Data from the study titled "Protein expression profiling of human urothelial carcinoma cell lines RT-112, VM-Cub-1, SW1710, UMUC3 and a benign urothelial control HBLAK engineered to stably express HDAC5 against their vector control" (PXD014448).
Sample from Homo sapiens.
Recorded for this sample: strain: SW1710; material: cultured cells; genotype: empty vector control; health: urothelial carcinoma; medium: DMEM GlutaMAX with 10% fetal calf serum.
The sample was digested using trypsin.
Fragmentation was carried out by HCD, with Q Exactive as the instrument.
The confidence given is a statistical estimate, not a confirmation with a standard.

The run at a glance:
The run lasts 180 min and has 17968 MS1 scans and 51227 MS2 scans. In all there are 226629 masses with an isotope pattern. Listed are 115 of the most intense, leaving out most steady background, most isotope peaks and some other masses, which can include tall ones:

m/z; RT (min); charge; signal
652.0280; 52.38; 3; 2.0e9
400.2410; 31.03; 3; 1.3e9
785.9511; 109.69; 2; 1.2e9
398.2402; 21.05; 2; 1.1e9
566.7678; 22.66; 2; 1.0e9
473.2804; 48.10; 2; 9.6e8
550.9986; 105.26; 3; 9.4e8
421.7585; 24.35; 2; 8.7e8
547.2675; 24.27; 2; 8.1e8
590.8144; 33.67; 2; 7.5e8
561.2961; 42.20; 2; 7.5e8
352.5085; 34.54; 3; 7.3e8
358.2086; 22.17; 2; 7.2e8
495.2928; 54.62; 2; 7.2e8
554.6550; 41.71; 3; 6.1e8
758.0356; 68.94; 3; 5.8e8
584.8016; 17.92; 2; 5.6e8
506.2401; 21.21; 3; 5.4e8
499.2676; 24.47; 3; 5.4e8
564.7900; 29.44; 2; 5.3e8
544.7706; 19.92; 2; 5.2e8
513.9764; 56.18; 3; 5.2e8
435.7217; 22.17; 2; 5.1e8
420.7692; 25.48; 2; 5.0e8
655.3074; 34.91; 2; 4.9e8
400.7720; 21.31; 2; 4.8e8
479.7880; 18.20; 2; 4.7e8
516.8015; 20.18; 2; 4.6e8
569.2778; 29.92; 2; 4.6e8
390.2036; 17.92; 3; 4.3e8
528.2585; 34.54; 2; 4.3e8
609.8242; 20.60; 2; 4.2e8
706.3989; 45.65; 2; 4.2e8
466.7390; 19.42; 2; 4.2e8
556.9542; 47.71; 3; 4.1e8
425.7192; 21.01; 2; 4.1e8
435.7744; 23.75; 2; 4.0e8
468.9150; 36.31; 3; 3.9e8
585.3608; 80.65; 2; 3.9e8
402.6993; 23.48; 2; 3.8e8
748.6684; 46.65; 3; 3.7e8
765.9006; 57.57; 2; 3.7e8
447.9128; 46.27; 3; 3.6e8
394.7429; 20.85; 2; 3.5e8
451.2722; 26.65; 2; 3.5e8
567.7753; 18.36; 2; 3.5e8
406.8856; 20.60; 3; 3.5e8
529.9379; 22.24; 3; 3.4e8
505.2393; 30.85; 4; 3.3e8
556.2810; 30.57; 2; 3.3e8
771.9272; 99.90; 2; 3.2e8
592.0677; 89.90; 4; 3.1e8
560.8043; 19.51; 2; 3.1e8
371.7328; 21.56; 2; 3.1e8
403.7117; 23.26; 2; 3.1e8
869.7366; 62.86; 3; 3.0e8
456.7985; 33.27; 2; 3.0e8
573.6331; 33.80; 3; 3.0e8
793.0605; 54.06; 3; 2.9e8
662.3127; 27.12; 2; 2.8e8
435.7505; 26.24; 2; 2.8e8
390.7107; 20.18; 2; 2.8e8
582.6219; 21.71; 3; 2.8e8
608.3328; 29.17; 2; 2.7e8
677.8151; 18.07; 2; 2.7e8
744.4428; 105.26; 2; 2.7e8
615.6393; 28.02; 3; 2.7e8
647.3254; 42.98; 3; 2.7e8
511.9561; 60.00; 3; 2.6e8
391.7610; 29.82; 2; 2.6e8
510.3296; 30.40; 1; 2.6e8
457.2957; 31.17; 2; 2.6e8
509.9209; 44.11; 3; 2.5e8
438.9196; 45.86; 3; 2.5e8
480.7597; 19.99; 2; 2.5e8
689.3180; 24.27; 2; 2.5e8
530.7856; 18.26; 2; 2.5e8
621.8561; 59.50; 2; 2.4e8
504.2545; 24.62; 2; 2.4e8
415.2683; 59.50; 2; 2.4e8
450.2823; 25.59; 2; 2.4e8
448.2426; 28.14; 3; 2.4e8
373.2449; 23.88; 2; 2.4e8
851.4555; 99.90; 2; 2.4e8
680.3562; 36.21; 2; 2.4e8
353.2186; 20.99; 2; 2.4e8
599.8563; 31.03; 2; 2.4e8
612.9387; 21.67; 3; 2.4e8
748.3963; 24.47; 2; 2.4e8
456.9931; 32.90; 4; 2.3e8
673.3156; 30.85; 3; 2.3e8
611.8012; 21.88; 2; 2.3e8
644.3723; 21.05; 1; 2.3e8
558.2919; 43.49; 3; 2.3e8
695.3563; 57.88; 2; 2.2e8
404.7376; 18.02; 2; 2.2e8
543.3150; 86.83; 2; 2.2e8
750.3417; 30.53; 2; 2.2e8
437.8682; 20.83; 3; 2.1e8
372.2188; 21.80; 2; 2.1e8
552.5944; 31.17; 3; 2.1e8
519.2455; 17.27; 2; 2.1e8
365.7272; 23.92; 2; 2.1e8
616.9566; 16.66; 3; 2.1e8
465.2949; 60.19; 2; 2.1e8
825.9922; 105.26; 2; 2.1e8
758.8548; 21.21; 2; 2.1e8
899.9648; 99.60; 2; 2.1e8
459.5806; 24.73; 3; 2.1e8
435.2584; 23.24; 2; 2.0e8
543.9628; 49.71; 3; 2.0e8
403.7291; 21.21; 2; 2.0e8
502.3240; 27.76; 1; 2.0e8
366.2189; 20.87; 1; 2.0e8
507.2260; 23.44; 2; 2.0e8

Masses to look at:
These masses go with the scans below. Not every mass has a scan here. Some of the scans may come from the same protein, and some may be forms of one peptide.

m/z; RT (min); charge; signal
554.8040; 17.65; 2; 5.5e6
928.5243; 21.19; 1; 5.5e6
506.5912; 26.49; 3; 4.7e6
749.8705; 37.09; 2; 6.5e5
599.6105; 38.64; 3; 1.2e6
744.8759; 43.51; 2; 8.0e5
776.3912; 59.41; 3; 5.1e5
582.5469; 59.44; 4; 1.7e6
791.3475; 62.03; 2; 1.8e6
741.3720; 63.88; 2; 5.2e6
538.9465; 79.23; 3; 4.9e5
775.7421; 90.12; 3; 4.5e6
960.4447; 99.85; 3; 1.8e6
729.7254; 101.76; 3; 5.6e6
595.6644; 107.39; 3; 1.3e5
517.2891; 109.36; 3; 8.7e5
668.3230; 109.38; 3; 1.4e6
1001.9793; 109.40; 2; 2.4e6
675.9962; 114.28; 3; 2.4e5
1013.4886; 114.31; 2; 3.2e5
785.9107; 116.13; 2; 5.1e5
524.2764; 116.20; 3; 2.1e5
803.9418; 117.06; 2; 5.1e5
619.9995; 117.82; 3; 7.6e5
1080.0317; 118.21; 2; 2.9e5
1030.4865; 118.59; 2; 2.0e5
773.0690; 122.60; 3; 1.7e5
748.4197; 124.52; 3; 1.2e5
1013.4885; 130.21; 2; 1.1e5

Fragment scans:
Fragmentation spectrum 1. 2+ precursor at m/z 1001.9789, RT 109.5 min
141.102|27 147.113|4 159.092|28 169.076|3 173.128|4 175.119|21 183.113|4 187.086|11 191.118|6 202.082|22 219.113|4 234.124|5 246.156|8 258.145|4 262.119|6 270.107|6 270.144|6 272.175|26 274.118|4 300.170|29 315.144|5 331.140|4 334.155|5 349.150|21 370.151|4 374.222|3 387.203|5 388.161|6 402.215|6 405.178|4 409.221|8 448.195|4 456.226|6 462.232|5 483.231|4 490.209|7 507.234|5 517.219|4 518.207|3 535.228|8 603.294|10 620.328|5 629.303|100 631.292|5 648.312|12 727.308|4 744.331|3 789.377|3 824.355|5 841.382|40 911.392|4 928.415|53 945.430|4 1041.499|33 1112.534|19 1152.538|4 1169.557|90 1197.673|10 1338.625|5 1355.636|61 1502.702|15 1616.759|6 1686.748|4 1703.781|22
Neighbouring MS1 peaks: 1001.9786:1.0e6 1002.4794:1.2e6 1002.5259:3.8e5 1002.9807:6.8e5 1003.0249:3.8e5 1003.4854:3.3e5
Candidate: LWSNFWGALSPDGYYAR
How sure: confident
Labelled peaks: 175.119 y1+ | 246.156 y2+ | 409.221 y3+ | 629.303 y5+ | 744.331 y6+ | 841.382 y7+ | 928.415 y8+ | 1041.499 y9+ | 1112.534 y10+ | 1169.557 y11+ | 1355.636 y12+ | 1502.702 y13+ | 1616.759 y14+ | 1703.781 y15+ | 945.430 y16++ | 300.170 b2+ | 387.203 b3+ | 648.312 b5+ | 727.308 y6-NH3+ | 824.355 y7-NH3+ | 911.392 y8-NH3+ | 1152.538 y11-NH3+ | 1686.748 y15-NH3+ | 483.231 b4-H2O+ | 631.292 b5-NH3+ | 272.175 a2+ | 202.082 internal SN | 234.124 internal NF-CO | 262.119 internal NF | 270.107 internal PDG | 274.118 internal WS | 315.144 internal WGA | 331.140 internal SNF-H2O | 334.155 internal FW | 349.150 internal SNF | 370.151 internal WSN-H2O | 388.161 internal WSN | 448.195 internal NFW | 535.228 internal WSNF | 159.092 immonium W

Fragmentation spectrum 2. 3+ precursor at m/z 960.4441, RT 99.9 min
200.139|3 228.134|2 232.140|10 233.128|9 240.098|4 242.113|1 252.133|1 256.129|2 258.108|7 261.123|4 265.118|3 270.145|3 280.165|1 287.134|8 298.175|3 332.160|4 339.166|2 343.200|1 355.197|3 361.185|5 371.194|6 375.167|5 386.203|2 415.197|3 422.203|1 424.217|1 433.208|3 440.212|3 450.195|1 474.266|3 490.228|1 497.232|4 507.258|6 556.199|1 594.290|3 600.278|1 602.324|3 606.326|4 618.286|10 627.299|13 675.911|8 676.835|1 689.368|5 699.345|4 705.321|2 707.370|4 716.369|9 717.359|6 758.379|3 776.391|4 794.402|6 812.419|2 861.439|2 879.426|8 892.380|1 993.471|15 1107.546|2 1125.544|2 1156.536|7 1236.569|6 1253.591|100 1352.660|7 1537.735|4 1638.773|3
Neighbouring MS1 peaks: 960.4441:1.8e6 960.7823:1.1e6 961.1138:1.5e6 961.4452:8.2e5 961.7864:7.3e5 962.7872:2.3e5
Candidate: TSS[+79.9663]ISGPLSPAYTGQVPYNYNQLEGR
How sure: unlikely
Competing matches: TS[+79.9663]SISGPLSPAYTGQVPYNYNQLEGR - unlikely; TSSIS[+79.9663]GPLSPAYTGQVPYNYNQLEGR - unlikely; T[+79.9663]SSISGPLSPAYTGQVPYNYNQLEGR - unlikely
The fragments leave the site open.
Labelled peaks under the best match: 232.140 y2+ | 361.185 y3+ | 474.266 y4+ | 602.324 y5+ | 716.369 y6+ | 879.426 y7+ | 440.212 y7++ | 993.471 y8+ | 497.232 y8++ | 1156.536 y9+ | 1253.591 y10+ | 627.299 y10++ | 1352.660 y11+ | 676.835 y11++ | 1537.735 y13+ | 1638.773 y14+ | 556.199 b5+ | 699.345 y6-NH3+ | 1236.569 y10-NH3+ | 618.286 y10-H2O++ | 1125.544 y20-NH3++ | 258.108 b3-H3PO4+ | 371.194 b4-H3PO4+ | 812.419 b9-H3PO4+ | 892.380 b9-H2O+ | 200.139 internal QV-CO | 228.134 internal QV | 233.128 internal PY-CO | 242.113 internal SGP | 256.129 internal SPA | 261.123 internal PY | 265.118 internal YT | 280.165 internal PLS-H2O | 287.134 internal TGQ | 298.175 internal PLS | 332.160 internal PAY | 355.197 internal ISGP | 375.167 internal PYN | 386.203 internal TGQV | 433.208 internal PAYT | 450.195 internal YTGQ | 490.228 internal PAYTG

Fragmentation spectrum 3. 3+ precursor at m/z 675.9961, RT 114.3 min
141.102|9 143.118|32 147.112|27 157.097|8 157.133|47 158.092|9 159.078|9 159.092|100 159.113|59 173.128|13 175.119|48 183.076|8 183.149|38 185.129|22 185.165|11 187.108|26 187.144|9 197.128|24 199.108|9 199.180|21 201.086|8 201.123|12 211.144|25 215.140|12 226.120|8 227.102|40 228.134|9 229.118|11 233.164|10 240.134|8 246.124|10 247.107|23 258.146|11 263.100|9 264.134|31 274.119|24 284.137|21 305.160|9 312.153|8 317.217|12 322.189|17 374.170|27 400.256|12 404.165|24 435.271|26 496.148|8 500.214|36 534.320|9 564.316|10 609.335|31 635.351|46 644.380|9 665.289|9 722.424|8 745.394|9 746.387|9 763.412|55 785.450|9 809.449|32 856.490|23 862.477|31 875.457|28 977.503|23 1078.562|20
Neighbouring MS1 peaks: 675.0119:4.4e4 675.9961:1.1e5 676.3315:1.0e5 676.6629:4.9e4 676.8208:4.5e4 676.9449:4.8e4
Candidate: QYPEFPWTDVQAEIFR
How sure: confident
Labelled peaks: 175.119 y1+ | 322.189 y2+ | 435.271 y3+ | 564.316 y4+ | 635.351 y5+ | 763.412 y6+ | 862.477 y7+ | 977.503 y8+ | 1078.562 y9+ | 665.289 b5+ | 158.092 y1-NH3+ | 305.160 y2-NH3+ | 745.394 y6-H2O+ | 746.387 y6-NH3+ | 274.119 b2-H2O+ | 500.214 b4-H2O+ | 264.134 a2+ | 374.170 internal PEF | 159.092 immonium W

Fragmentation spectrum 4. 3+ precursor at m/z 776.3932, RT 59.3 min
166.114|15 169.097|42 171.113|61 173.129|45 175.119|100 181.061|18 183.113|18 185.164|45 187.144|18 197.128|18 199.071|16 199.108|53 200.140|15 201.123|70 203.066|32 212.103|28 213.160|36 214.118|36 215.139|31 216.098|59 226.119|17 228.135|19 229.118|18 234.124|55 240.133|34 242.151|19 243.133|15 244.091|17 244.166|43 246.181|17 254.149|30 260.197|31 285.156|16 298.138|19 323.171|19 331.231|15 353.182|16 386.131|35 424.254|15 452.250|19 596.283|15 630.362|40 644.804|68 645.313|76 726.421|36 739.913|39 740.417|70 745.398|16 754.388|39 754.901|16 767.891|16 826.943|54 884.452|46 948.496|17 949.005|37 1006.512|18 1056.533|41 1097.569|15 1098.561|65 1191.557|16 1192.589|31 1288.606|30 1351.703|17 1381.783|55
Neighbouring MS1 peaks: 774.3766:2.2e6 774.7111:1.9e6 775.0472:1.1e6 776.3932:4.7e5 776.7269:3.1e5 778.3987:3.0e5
Candidate: SQTDKDYYQLQAILEAERR
How sure: probable
Labelled peaks: 175.119 y1+ | 166.114 y2++ | 745.398 y12++ | 826.943 y13++ | 884.452 y14++ | 948.496 y15++ | 1056.533 y17++ | 216.098 b2+ | 199.071 b2-NH3+ | 949.005 y15++ isotope

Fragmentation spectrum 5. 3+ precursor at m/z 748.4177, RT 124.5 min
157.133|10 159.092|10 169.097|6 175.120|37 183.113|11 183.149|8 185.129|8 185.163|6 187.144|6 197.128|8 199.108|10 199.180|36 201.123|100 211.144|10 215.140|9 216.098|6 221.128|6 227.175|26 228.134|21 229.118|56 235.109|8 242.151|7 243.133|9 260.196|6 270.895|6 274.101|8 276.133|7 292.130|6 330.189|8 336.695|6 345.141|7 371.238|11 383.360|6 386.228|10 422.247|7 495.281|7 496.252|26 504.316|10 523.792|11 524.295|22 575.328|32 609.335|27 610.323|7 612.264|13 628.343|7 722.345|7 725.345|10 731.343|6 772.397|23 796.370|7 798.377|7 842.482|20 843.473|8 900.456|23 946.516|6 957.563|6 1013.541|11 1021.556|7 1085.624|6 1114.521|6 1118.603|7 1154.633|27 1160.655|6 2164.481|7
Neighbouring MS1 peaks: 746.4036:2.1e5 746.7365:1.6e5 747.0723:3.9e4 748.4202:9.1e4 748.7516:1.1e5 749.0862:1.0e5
Candidate: HPLINPVAFGALLQYLYTGR
How sure: confident
Labelled peaks: 175.120 y1+ | 496.252 y4+ | 609.335 y5+ | 772.397 y6+ | 900.456 y7+ | 1013.541 y8+ | 575.328 b5+ | 336.695 b6++ | 386.228 b7++ | 842.482 b8+ | 495.281 b9++ | 523.792 b10++ | 330.189 b3-H2O+ | 242.151 internal GAL | 276.133 internal AFG

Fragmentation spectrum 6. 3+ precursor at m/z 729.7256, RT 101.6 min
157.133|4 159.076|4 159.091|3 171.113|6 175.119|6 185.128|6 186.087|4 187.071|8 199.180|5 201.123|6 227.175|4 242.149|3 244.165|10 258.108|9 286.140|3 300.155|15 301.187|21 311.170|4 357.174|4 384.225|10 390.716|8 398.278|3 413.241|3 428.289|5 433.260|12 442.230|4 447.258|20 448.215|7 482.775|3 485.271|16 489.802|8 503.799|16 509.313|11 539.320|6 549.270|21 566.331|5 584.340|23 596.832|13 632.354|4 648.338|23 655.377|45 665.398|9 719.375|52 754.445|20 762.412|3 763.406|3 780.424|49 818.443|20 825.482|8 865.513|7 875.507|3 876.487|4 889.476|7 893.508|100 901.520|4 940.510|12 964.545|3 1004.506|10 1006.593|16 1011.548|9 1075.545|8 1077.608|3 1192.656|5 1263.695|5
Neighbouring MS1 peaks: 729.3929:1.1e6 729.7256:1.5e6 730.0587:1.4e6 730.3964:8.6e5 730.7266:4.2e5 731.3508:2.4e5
Candidate: DLAAAAAKLDGTLSVDLASTQR
How sure: probable
Labelled peaks: 175.119 y1+ | 889.476 y8+ | 300.155 b3+ | 442.230 b5+ | 825.482 b9+ | 413.241 b9++ | 940.510 b10+ | 201.123 a2+

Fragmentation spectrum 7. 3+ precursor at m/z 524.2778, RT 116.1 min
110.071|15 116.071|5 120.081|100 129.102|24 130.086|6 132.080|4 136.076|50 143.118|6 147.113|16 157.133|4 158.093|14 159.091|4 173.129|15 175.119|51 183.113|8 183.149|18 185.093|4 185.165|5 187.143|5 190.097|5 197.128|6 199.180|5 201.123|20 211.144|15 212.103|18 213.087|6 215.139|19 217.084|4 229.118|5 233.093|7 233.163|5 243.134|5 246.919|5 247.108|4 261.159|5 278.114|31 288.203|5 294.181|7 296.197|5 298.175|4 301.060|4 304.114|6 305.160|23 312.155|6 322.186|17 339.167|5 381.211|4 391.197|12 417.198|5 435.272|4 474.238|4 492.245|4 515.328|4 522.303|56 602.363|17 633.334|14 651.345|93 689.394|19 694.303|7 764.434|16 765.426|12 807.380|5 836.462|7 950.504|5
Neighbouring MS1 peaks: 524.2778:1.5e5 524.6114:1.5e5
Candidate: YNLTSDIIESIFR
How sure: confident
Labelled peaks: 175.119 y1+ | 322.186 y2+ | 435.272 y3+ | 522.303 y4+ | 651.345 y5+ | 764.434 y6+ | 278.114 b2+ | 391.197 b3+ | 492.245 b4+ | 694.303 b6+ | 807.380 b7+ | 158.093 y1-NH3+ | 305.160 y2-NH3+ | 633.334 y5-H2O+ | 474.238 b4-H2O+ | 173.129 internal SI-CO | 183.113 internal SI-H2O | 187.143 internal LT-CO | 197.128 internal LT-H2O | 201.123 internal SI | 215.139 internal LT | 217.084 internal ES | 229.118 internal DI | 233.163 internal IF-CO | 243.134 internal IE | 261.159 internal IF | 304.114 internal TSD | 417.198 internal LTSD | 120.081 immonium F | 136.076 immonium Y

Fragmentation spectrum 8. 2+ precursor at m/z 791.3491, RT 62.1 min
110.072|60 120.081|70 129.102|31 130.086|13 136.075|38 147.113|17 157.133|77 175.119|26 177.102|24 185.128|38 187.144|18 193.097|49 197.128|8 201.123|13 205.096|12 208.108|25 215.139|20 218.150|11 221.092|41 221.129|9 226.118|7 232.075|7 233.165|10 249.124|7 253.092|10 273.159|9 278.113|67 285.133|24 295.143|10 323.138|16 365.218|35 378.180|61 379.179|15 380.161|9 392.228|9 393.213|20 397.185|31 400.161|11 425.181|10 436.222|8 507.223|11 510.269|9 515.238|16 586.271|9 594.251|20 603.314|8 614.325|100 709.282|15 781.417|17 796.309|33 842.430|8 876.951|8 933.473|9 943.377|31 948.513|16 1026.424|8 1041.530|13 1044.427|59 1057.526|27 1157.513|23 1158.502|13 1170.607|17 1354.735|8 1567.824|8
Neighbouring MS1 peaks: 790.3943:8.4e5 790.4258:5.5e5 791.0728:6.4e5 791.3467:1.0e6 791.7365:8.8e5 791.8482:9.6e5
Candidate: GYGFITFSDSEC[+57.0215]AK
How sure: confident
Labelled peaks: 147.113 y1+ | 218.150 y2+ | 378.180 y3+ | 507.223 y4+ | 594.251 y5+ | 709.282 y6+ | 796.309 y7+ | 943.377 y8+ | 1044.427 y9+ | 1157.513 y10+ | 221.092 b2+ | 278.113 b3+ | 425.181 b4+ | 129.102 y1-H2O+ | 130.086 y1-NH3+ | 201.123 y2-NH3+ | 1026.424 y9-H2O+ | 193.097 a2+ | 397.185 a4+ | 177.102 internal GF-CO | 187.144 internal IT-CO | 197.128 internal IT-H2O | 205.096 internal GF | 215.139 internal IT | 221.129 internal TF-CO | 232.075 internal C[+57.0215]A | 249.124 internal TF | 120.081 immonium F | 136.075 immonium Y

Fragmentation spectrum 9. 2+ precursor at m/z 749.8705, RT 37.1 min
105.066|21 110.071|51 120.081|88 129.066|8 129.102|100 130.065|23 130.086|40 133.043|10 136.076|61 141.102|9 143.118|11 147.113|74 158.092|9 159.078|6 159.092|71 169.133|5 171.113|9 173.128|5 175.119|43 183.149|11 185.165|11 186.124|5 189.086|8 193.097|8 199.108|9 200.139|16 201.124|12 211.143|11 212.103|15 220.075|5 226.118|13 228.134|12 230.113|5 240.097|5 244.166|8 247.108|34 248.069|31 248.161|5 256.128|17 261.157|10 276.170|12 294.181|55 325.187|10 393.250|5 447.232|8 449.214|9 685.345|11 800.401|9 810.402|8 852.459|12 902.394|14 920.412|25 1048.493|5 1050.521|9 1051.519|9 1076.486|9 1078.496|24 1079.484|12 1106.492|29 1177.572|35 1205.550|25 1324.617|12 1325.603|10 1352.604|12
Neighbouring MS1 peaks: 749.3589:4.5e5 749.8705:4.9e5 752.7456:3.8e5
Candidate: EYRPETGSWVFK
How sure: confident
Labelled peaks: 147.113 y1+ | 294.181 y2+ | 393.250 y3+ | 1050.521 y9+ | 685.345 y11++ | 449.214 b3+ | 920.412 b8+ | 1106.492 b9+ | 1205.550 b10+ | 1352.604 b11+ | 129.102 y1-H2O+ | 130.086 y1-NH3+ | 276.170 y2-H2O+ | 902.394 b8-H2O+ | 1078.496 a9+ | 159.078 internal TG | 120.081 immonium F | 136.076 immonium Y | 159.092 immonium W | 1051.519 y9+ isotope

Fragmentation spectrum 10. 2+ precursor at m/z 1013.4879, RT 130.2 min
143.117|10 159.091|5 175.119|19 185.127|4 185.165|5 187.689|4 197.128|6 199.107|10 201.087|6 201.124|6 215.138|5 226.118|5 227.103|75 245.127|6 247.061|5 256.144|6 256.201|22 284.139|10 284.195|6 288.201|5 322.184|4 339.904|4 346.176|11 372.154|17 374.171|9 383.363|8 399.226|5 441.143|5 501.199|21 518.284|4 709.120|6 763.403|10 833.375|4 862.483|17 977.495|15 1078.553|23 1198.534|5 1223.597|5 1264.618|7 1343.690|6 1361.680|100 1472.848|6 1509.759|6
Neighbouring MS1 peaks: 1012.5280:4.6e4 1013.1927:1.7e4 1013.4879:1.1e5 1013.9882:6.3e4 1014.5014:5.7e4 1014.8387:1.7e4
Same neutral mass as scan 3, in a different charge state, but 16 min later. Recurring here: that scan's y1+, y2+, y6+, y7+, y8+ and y9+.
Candidate: QYPEFPWTDVQAEIFR
How sure: confident
Labelled peaks: 175.119 y1+ | 322.184 y2+ | 763.403 y6+ | 862.483 y7+ | 977.495 y8+ | 1078.553 y9+ | 1264.618 y10+ | 1361.680 y11+ | 1343.690 y11-H2O+ | 372.154 b3-NH3+ | 501.199 b4-NH3+ | 199.107 internal PE-CO | 201.087 internal AE | 227.103 internal PE | 245.127 internal FP | 256.144 internal PW-CO | 284.139 internal PW | 374.171 internal PEF | 159.091 immonium W

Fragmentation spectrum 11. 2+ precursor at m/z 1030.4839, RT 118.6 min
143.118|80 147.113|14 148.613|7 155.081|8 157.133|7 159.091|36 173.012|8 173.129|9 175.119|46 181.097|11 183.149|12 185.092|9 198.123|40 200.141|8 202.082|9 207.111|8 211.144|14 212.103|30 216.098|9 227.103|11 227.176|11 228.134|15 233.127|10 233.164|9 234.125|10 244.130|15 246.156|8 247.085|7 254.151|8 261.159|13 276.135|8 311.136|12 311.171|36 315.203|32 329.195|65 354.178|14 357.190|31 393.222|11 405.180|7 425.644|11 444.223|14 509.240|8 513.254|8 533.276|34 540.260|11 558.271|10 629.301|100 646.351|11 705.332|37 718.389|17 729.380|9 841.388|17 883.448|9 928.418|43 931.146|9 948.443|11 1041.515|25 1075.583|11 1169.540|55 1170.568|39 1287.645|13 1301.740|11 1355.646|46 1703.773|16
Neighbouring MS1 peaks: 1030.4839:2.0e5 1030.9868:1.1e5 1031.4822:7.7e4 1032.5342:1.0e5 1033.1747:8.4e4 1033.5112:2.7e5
Relative to scan 1, this peptide measures about 57.01 Da heavier. Recurring here: that scan's y2+, y5+, y7+, y8+, y9+, y11+, y12+ and y15+. Shifted by that mass: that scan's b3+ to 444.223, b5+ to 705.332.
Candidate: [+57.0215]-LWSNFWGALSPDGYYAR
How sure: likely
Labelled peaks: 175.119 y1+ | 246.156 y2+ | 629.301 y5+ | 841.388 y7+ | 928.418 y8+ | 1041.515 y9+ | 1169.540 y11+ | 1355.646 y12+ | 1703.773 y15+ | 357.190 b2+ | 444.223 b3+ | 558.271 b4+ | 705.332 b5+ | 948.443 b7+ | 540.260 b4-H2O+ | 143.118 a1+ | 329.195 a2+ | 185.092 internal SP | 202.082 internal SN | 159.091 immonium W

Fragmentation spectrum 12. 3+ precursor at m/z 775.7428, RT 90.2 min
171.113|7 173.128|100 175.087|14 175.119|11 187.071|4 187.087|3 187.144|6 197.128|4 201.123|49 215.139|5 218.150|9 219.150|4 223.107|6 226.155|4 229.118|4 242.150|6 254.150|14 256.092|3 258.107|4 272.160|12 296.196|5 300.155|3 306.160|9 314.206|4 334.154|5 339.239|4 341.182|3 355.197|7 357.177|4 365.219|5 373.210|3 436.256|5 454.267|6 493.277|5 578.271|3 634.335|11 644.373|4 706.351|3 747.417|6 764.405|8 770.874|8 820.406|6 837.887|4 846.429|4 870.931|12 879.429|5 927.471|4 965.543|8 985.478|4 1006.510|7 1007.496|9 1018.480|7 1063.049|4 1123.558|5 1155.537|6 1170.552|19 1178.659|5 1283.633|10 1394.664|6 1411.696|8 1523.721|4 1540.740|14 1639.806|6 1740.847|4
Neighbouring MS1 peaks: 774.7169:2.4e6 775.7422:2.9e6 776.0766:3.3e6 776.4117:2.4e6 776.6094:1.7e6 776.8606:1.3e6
Candidate: SILGTLTVEQIYQDRDQFAK
How sure: confident
Labelled peaks: 218.150 y2+ | 365.219 y3+ | 493.277 y4+ | 764.405 y6+ | 879.429 y7+ | 1007.496 y8+ | 1170.552 y9+ | 1283.633 y10+ | 1411.696 y11+ | 706.351 y11++ | 1540.740 y12+ | 770.874 y12++ | 1639.806 y13+ | 820.406 y13++ | 1740.847 y14+ | 870.931 y14++ | 927.471 y15++ | 1006.510 y17++ | 1063.049 y18++ | 201.123 b2+ | 314.206 b3+ | 1394.664 y11-NH3+ | 1523.721 y12-NH3+ | 296.196 b3-H2O+ | 454.267 b5-H2O+ | 173.128 a2+ | 171.113 internal LG | 187.144 internal TL-CO | 197.128 internal TL-H2O | 215.139 internal TL | 229.118 internal VE | 242.150 internal QI | 254.150 internal LGT-H2O | 258.107 internal EQ | 272.160 internal LGT | 357.177 internal VEQ | 373.210 internal GTLT

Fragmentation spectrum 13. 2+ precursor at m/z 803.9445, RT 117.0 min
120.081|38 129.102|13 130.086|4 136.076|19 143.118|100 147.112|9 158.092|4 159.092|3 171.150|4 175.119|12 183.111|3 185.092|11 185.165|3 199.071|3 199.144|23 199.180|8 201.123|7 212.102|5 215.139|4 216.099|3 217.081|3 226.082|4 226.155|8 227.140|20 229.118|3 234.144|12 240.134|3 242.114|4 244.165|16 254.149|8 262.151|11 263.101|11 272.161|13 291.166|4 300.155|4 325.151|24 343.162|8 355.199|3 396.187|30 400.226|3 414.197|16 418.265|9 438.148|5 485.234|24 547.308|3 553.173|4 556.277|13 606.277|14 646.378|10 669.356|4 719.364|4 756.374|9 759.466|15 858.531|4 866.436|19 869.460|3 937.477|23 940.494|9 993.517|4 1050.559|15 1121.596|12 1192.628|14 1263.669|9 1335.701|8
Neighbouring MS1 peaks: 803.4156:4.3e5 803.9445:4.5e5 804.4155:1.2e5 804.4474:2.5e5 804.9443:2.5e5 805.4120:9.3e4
Candidate: [+57.0215]-LTTDFNVIVEALSK
How sure: possible
Labelled peaks: 147.112 y1+ | 234.144 y2+ | 418.265 y4+ | 547.308 y5+ | 646.378 y6+ | 759.466 y7+ | 858.531 y8+ | 1335.701 y12+ | 272.161 b2+ | 129.102 y1-H2O+ | 130.086 y1-NH3+ | 254.149 b2-H2O+ | 355.199 b3-H2O+ | 143.118 a1+ | 244.165 a2+ | 300.155 internal VEA | 120.081 immonium F

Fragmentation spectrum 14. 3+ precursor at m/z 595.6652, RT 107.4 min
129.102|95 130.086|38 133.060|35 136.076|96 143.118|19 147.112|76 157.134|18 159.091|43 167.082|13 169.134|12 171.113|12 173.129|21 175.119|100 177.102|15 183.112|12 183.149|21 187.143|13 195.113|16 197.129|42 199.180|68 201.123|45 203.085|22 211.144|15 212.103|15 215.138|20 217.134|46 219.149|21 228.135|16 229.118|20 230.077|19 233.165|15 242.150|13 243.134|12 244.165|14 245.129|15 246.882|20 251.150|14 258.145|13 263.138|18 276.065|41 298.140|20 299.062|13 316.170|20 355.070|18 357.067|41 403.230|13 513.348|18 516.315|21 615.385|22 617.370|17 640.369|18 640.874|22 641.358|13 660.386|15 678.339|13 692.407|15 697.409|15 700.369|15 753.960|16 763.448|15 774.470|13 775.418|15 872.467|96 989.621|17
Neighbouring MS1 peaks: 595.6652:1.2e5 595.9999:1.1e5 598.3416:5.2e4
Candidate: SPFQLVQIPC[+57.0215]VIVER
How sure: probable
Labelled peaks: 175.119 y1+ | 403.230 y3+ | 516.315 y4+ | 615.385 y5+ | 775.418 y6+ | 872.467 y7+ | 167.082 b2-H2O+

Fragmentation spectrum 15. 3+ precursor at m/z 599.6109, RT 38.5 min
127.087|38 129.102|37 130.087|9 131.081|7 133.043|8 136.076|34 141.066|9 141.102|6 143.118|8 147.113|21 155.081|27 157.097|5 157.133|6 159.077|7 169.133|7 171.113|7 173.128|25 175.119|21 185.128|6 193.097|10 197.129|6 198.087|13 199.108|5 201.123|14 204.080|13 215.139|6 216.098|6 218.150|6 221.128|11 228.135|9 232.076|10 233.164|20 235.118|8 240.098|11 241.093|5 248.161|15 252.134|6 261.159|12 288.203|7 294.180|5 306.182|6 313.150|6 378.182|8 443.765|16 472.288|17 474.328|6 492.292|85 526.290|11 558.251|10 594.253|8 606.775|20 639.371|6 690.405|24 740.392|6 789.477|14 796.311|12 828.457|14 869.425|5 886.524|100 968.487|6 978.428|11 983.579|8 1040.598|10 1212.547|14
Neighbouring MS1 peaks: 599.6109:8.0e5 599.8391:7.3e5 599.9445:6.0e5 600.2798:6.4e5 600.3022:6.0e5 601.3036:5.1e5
Compared with scan 8, the neutral mass is about 215.13 Da heavier. Shared peaks include that scan's y1+, y2+, y3+, y5+ and y7+.
Candidate: SKGYGFITFSDSEC[+57.0215]AK
How sure: probable
Labelled peaks: 147.113 y1+ | 218.150 y2+ | 378.182 y3+ | 594.253 y5+ | 796.311 y7+ | 129.102 y1-H2O+ | 130.087 y1-NH3+ | 201.123 y2-NH3+ | 199.108 b2-NH3+ | 133.043 immonium C(cam) | 136.076 immonium Y

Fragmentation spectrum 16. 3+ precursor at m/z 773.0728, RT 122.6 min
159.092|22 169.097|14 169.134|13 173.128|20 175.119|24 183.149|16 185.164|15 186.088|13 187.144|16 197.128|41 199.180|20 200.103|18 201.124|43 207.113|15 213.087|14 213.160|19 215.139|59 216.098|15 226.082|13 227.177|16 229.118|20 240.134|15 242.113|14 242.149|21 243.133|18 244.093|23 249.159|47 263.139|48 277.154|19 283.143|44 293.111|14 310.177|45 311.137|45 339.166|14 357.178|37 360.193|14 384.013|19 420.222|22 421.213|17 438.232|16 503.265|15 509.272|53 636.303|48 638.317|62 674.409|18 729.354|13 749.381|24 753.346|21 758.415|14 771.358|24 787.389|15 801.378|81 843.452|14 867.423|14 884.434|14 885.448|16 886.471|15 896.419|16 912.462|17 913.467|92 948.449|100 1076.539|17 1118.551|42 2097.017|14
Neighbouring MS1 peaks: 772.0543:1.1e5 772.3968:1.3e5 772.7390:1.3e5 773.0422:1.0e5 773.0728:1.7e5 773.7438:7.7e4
Candidate: NEADRTLIYITLYISEC[+57.0215]LK with an M+2 precursor
How sure: probable
Labelled peaks: 420.222 y3+ | 636.303 y5+ | 749.381 y6+ | 912.462 y7+ | 758.415 y12++ | 244.093 b2+ | 913.467 b8+ | 1076.539 b9+ | 226.082 b2-H2O+ | 216.098 a2+

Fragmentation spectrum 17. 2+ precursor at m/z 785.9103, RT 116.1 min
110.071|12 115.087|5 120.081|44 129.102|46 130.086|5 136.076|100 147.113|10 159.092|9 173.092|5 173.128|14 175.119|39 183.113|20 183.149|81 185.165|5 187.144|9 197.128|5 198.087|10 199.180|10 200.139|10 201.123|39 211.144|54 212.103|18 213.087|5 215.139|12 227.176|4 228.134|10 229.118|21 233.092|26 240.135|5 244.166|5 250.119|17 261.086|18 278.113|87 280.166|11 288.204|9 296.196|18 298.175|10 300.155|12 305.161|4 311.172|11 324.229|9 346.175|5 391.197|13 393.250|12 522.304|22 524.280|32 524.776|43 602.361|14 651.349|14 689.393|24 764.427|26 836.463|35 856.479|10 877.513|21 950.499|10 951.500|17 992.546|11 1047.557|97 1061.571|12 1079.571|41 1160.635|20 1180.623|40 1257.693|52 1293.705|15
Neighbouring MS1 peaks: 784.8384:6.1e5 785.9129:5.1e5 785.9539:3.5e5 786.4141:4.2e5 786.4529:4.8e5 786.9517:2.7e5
The same neutral mass as scan 7, in a different charge state and at about the same time. Shared peaks include that scan's b2+, b3+, y1+, y4+, y5+ and y6+.
Candidate: YNLTSDIIESIFR
How sure: confident
Labelled peaks: 175.119 y1+ | 522.304 y4+ | 651.349 y5+ | 764.427 y6+ | 877.513 y7+ | 992.546 y8+ | 1079.571 y9+ | 1180.623 y10+ | 1293.705 y11+ | 278.113 b2+ | 391.197 b3+ | 305.161 y2-NH3+ | 1061.571 y9-H2O+ | 261.086 b2-NH3+ | 250.119 a2+ | 120.081 immonium F | 136.076 immonium Y

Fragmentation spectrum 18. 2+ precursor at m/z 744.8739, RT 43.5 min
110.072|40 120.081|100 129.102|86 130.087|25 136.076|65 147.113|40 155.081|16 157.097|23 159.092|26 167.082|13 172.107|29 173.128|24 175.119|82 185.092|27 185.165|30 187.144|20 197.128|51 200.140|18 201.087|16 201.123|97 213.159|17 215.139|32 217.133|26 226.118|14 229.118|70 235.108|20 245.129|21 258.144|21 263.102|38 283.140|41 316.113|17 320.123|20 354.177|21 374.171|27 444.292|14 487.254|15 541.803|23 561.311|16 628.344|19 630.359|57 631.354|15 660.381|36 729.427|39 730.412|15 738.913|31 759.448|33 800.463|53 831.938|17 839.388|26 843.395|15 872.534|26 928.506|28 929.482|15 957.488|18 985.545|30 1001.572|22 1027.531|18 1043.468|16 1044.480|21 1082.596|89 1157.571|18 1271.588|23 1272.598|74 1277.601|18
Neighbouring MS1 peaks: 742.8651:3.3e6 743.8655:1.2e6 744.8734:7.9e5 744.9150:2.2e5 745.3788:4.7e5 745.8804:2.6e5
Candidate: FDGSPGQAVGEVVAR
How sure: confident
Labelled peaks: 175.119 y1+ | 444.292 y4+ | 630.359 y6+ | 729.427 y7+ | 800.463 y8+ | 985.545 y10+ | 1082.596 y11+ | 541.803 y11++ | 263.102 b2+ | 320.123 b3+ | 235.108 a2+ | 283.140 internal PGQ | 354.177 internal PGQA | 120.081 immonium F

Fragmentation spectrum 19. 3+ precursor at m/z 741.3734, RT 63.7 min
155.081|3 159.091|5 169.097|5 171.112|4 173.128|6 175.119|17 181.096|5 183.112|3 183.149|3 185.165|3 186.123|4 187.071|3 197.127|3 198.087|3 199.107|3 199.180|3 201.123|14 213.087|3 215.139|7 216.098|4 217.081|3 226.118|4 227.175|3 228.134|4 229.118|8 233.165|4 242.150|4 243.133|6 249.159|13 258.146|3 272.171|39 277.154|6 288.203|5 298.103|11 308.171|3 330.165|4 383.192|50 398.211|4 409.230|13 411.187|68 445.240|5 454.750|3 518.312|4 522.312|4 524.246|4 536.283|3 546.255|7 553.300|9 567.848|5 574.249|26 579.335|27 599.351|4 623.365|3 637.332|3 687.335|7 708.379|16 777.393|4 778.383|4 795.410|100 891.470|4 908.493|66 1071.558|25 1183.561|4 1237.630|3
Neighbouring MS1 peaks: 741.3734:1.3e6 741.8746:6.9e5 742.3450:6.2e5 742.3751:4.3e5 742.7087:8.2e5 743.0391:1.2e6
Candidate: LPPRSEDIYADPAAYVMRR with an M+2 precursor
How sure: unlikely
Labelled peaks: 175.119 y1+ | 795.410 b7+ | 398.211 b7++ | 908.493 b8+ | 454.750 b8++ | 1071.558 b9+ | 536.283 b9++ | 445.240 y3-NH3+ | 777.393 b7-H2O+ | 778.383 b7-NH3+ | 891.470 b8-NH3+ | 183.149 a2+

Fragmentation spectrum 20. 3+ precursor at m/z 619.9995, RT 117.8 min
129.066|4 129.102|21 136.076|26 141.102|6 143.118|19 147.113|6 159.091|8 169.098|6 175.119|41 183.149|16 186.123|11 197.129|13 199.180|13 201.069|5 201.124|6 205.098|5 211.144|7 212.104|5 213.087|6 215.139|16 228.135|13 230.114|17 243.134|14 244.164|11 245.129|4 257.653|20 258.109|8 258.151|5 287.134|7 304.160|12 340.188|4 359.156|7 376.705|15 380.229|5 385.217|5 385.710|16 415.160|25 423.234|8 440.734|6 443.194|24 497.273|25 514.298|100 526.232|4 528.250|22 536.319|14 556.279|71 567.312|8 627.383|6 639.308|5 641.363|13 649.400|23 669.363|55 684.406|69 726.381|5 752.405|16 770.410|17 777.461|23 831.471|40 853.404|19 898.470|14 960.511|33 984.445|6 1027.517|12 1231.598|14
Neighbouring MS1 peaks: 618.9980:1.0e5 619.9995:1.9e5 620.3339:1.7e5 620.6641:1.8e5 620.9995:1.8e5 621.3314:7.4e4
Candidate: M[+15.9949]ALE[-18.0106]LLTQEFGIPIER
How sure: likely
Labelled peaks: 175.119 y1+ | 304.160 y2+ | 514.298 y4+ | 257.653 y4++ | 627.383 y5+ | 684.406 y6+ | 831.471 y7+ | 960.511 y8+ | 443.194 b4+ | 556.279 b5+ | 669.363 b6+ | 770.410 b7+ | 898.470 b8+ | 1027.517 b9+ | 1231.598 b11+ | 287.134 y2-NH3+ | 497.273 y4-NH3+ | 201.069 b2-H2O+ | 752.405 b7-H2O+ | 183.149 internal IP-CO | 197.129 internal LT-H2O | 205.098 internal FG | 211.144 internal IP | 212.104 internal TQ-H2O | 215.139 internal LT | 230.114 internal TQ | 243.134 internal IE | 258.109 internal QE | 340.188 internal PIE | 359.156 internal TQE

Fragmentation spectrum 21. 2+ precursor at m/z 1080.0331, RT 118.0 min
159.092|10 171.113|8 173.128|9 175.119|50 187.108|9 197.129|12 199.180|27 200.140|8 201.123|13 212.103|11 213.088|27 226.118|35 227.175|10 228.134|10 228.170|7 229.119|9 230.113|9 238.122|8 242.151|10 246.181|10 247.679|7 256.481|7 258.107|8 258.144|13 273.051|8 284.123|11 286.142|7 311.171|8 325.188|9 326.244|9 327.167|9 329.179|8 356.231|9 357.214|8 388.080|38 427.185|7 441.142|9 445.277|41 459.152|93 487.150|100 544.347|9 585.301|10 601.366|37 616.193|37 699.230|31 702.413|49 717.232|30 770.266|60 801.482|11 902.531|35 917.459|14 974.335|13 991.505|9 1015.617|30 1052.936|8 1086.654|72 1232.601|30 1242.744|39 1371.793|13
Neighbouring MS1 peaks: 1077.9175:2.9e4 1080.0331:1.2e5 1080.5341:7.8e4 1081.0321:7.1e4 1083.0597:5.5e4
Candidate: C[+39.9949]EDVETAEGVALTVTGVAQVK
How sure: likely
Labelled peaks: 246.181 y2+ | 445.277 y4+ | 544.347 y5+ | 601.366 y6+ | 702.413 y7+ | 801.482 y8+ | 902.531 y9+ | 1015.617 y10+ | 1086.654 y11+ | 1242.744 y13+ | 1371.793 y14+ | 273.051 b2+ | 388.080 b3+ | 487.150 b4+ | 616.193 b5+ | 717.232 b6+ | 974.335 b9+ | 228.170 y2-H2O+ | 356.231 y3-H2O+ | 357.214 y3-NH3+ | 699.230 b6-H2O+ | 770.266 b7-H2O+ | 459.152 a4+ | 171.113 internal VA | 173.128 internal TV-CO | 200.140 internal QV-CO | 201.123 internal TV | 228.134 internal QV | 229.119 internal VE | 258.107 internal AEG | 258.144 internal VTG | 286.142 internal EGV | 329.179 internal TGVA

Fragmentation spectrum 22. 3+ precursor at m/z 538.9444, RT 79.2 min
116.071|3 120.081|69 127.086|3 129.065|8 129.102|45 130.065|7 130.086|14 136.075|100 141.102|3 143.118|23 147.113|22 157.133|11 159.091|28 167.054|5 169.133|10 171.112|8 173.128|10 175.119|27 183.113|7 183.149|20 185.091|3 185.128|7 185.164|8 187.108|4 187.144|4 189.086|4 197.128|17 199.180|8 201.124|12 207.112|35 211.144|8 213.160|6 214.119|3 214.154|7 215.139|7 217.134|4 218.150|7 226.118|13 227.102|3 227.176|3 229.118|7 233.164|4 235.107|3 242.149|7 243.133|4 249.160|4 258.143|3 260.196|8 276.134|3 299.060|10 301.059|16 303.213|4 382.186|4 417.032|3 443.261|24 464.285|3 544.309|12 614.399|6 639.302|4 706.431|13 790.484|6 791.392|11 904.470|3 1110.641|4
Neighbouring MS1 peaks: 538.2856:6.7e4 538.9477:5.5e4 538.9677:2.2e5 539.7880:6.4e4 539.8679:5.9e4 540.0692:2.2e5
Candidate: AYPFHWAWLPQAK
How sure: probable
Labelled peaks: 147.113 y1+ | 218.150 y2+ | 443.261 y4+ | 235.107 b2+ | 129.102 y1-H2O+ | 130.086 y1-NH3+ | 201.124 y2-NH3+ | 207.112 a2+ | 183.149 internal LP-CO | 211.144 internal LP | 226.118 internal PQ | 382.186 internal PFH | 639.302 internal PFHWA | 120.081 immonium F | 136.075 immonium Y | 159.091 immonium W

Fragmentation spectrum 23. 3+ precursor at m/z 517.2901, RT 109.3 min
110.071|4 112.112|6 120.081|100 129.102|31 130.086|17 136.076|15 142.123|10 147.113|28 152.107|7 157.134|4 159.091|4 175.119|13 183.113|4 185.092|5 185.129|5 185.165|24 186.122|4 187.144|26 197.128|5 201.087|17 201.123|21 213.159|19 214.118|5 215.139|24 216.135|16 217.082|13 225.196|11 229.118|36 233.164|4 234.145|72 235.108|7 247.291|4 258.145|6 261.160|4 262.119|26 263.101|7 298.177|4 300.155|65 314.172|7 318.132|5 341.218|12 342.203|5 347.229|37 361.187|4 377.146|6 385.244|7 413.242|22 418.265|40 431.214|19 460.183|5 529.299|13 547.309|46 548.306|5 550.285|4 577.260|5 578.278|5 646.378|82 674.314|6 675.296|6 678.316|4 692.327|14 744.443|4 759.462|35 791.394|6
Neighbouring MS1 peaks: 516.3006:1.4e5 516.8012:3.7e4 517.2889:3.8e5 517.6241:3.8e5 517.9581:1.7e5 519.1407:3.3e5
Candidate: LTTDFNVIVEALSK
How sure: confident
Labelled peaks: 147.113 y1+ | 234.145 y2+ | 347.229 y3+ | 418.265 y4+ | 547.309 y5+ | 646.378 y6+ | 759.462 y7+ | 215.139 b2+ | 431.214 b4+ | 578.278 b5+ | 692.327 b6+ | 791.394 b7+ | 129.102 y1-H2O+ | 130.086 y1-NH3+ | 216.135 y2-H2O+ | 201.123 y4-NH3++ | 529.299 y5-H2O+ | 197.128 b2-H2O+ | 298.177 b3-H2O+ | 674.314 b6-H2O+ | 675.296 b6-NH3+ | 187.144 a2+ | 550.285 a5+ | 157.134 internal AL-CO | 185.129 internal AL | 185.165 internal VI-CO | 186.122 internal NV-CO | 201.087 internal EA | 213.159 internal VI | 214.118 internal NV | 217.082 internal TD | 229.118 internal VE | 235.108 internal DF-CO | 262.119 internal FN | 263.101 internal DF | 300.155 internal VEA | 314.172 internal EAL | 318.132 internal TTD | 342.203 internal IVE | 361.187 internal FNV | 377.146 internal DFN | 413.242 internal IVEA | 120.081 immonium F

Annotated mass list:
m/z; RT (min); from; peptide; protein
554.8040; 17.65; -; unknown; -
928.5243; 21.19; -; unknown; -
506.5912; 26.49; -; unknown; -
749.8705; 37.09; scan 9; EYRPETGSWVFK; NUP98
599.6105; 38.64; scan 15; SKGYGFITFSDSEC[+57.0215]AK; RBM39
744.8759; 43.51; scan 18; FDGSPGQAVGEVVAR; SIPA1
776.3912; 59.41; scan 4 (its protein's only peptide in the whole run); SQTDKDYYQLQAILEAERR; ROCK1 (rests on one peptide)
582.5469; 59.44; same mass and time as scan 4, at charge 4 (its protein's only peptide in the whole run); SQTDKDYYQLQAILEAERR; ROCK1 (rests on one peptide)
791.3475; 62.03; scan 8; GYGFITFSDSEC[+57.0215]AK; RBM39
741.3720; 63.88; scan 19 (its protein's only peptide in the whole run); LPPRSEDIYADPAAYVMRR with an M+2 precursor (only a guess); PLEKHA6, if the peptide is right (rests on one peptide)
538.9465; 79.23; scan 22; AYPFHWAWLPQAK; PI4K2B
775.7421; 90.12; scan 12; SILGTLTVEQIYQDRDQFAK; FLOT2
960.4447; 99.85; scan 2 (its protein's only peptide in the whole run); TSS[+79.9663]ISGPLSPAYTGQVPYNYNQLEGR (site uncertain); SPTBN1 (rests on one peptide)
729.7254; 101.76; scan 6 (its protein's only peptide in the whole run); DLAAAAAKLDGTLSVDLASTQR; ODAD1 (rests on one peptide)
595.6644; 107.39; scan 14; SPFQLVQIPC[+57.0215]VIVER; PI4K2B
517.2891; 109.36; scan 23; LTTDFNVIVEALSK; SSB
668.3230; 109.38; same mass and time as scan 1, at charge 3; LWSNFWGALSPDGYYAR; PLOD2
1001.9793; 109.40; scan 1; LWSNFWGALSPDGYYAR; PLOD2
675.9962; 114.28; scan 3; QYPEFPWTDVQAEIFR; TTLL12
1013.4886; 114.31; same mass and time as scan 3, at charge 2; QYPEFPWTDVQAEIFR; TTLL12
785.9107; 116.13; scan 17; YNLTSDIIESIFR; GTF2H1
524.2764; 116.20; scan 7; YNLTSDIIESIFR; GTF2H1
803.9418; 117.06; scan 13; [+57.0215]-LTTDFNVIVEALSK (only a guess); SSB, if the peptide is right
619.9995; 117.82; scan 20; M[+15.9949]ALE[-18.0106]LLTQEFGIPIER (uncertain); AARS1, if the peptide is right
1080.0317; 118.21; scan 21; C[+39.9949]EDVETAEGVALTVTGVAQVK (uncertain); FLOT2, if the peptide is right
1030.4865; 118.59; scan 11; [+57.0215]-LWSNFWGALSPDGYYAR (uncertain); PLOD2, if the peptide is right
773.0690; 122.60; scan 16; NEADRTLIYITLYISEC[+57.0215]LK with an M+2 precursor; ARPC3
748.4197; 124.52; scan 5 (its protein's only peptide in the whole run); HPLINPVAFGALLQYLYTGR; ABTB1 (rests on one peptide)
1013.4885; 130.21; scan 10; QYPEFPWTDVQAEIFR; TTLL12

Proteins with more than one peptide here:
- Scans 8 and 15: 2 peptides of RNA-binding protein 39 (RBM39, Q14498). These scans cover residues 290-305 of its 530 residues.
- Scans 14 and 22: 2 peptides of Phosphatidylinositol 4-kinase type 2-beta (PI4K2B, Q8TCG2). These scans cover residues 359-371 and 437-451 of its 481 residues.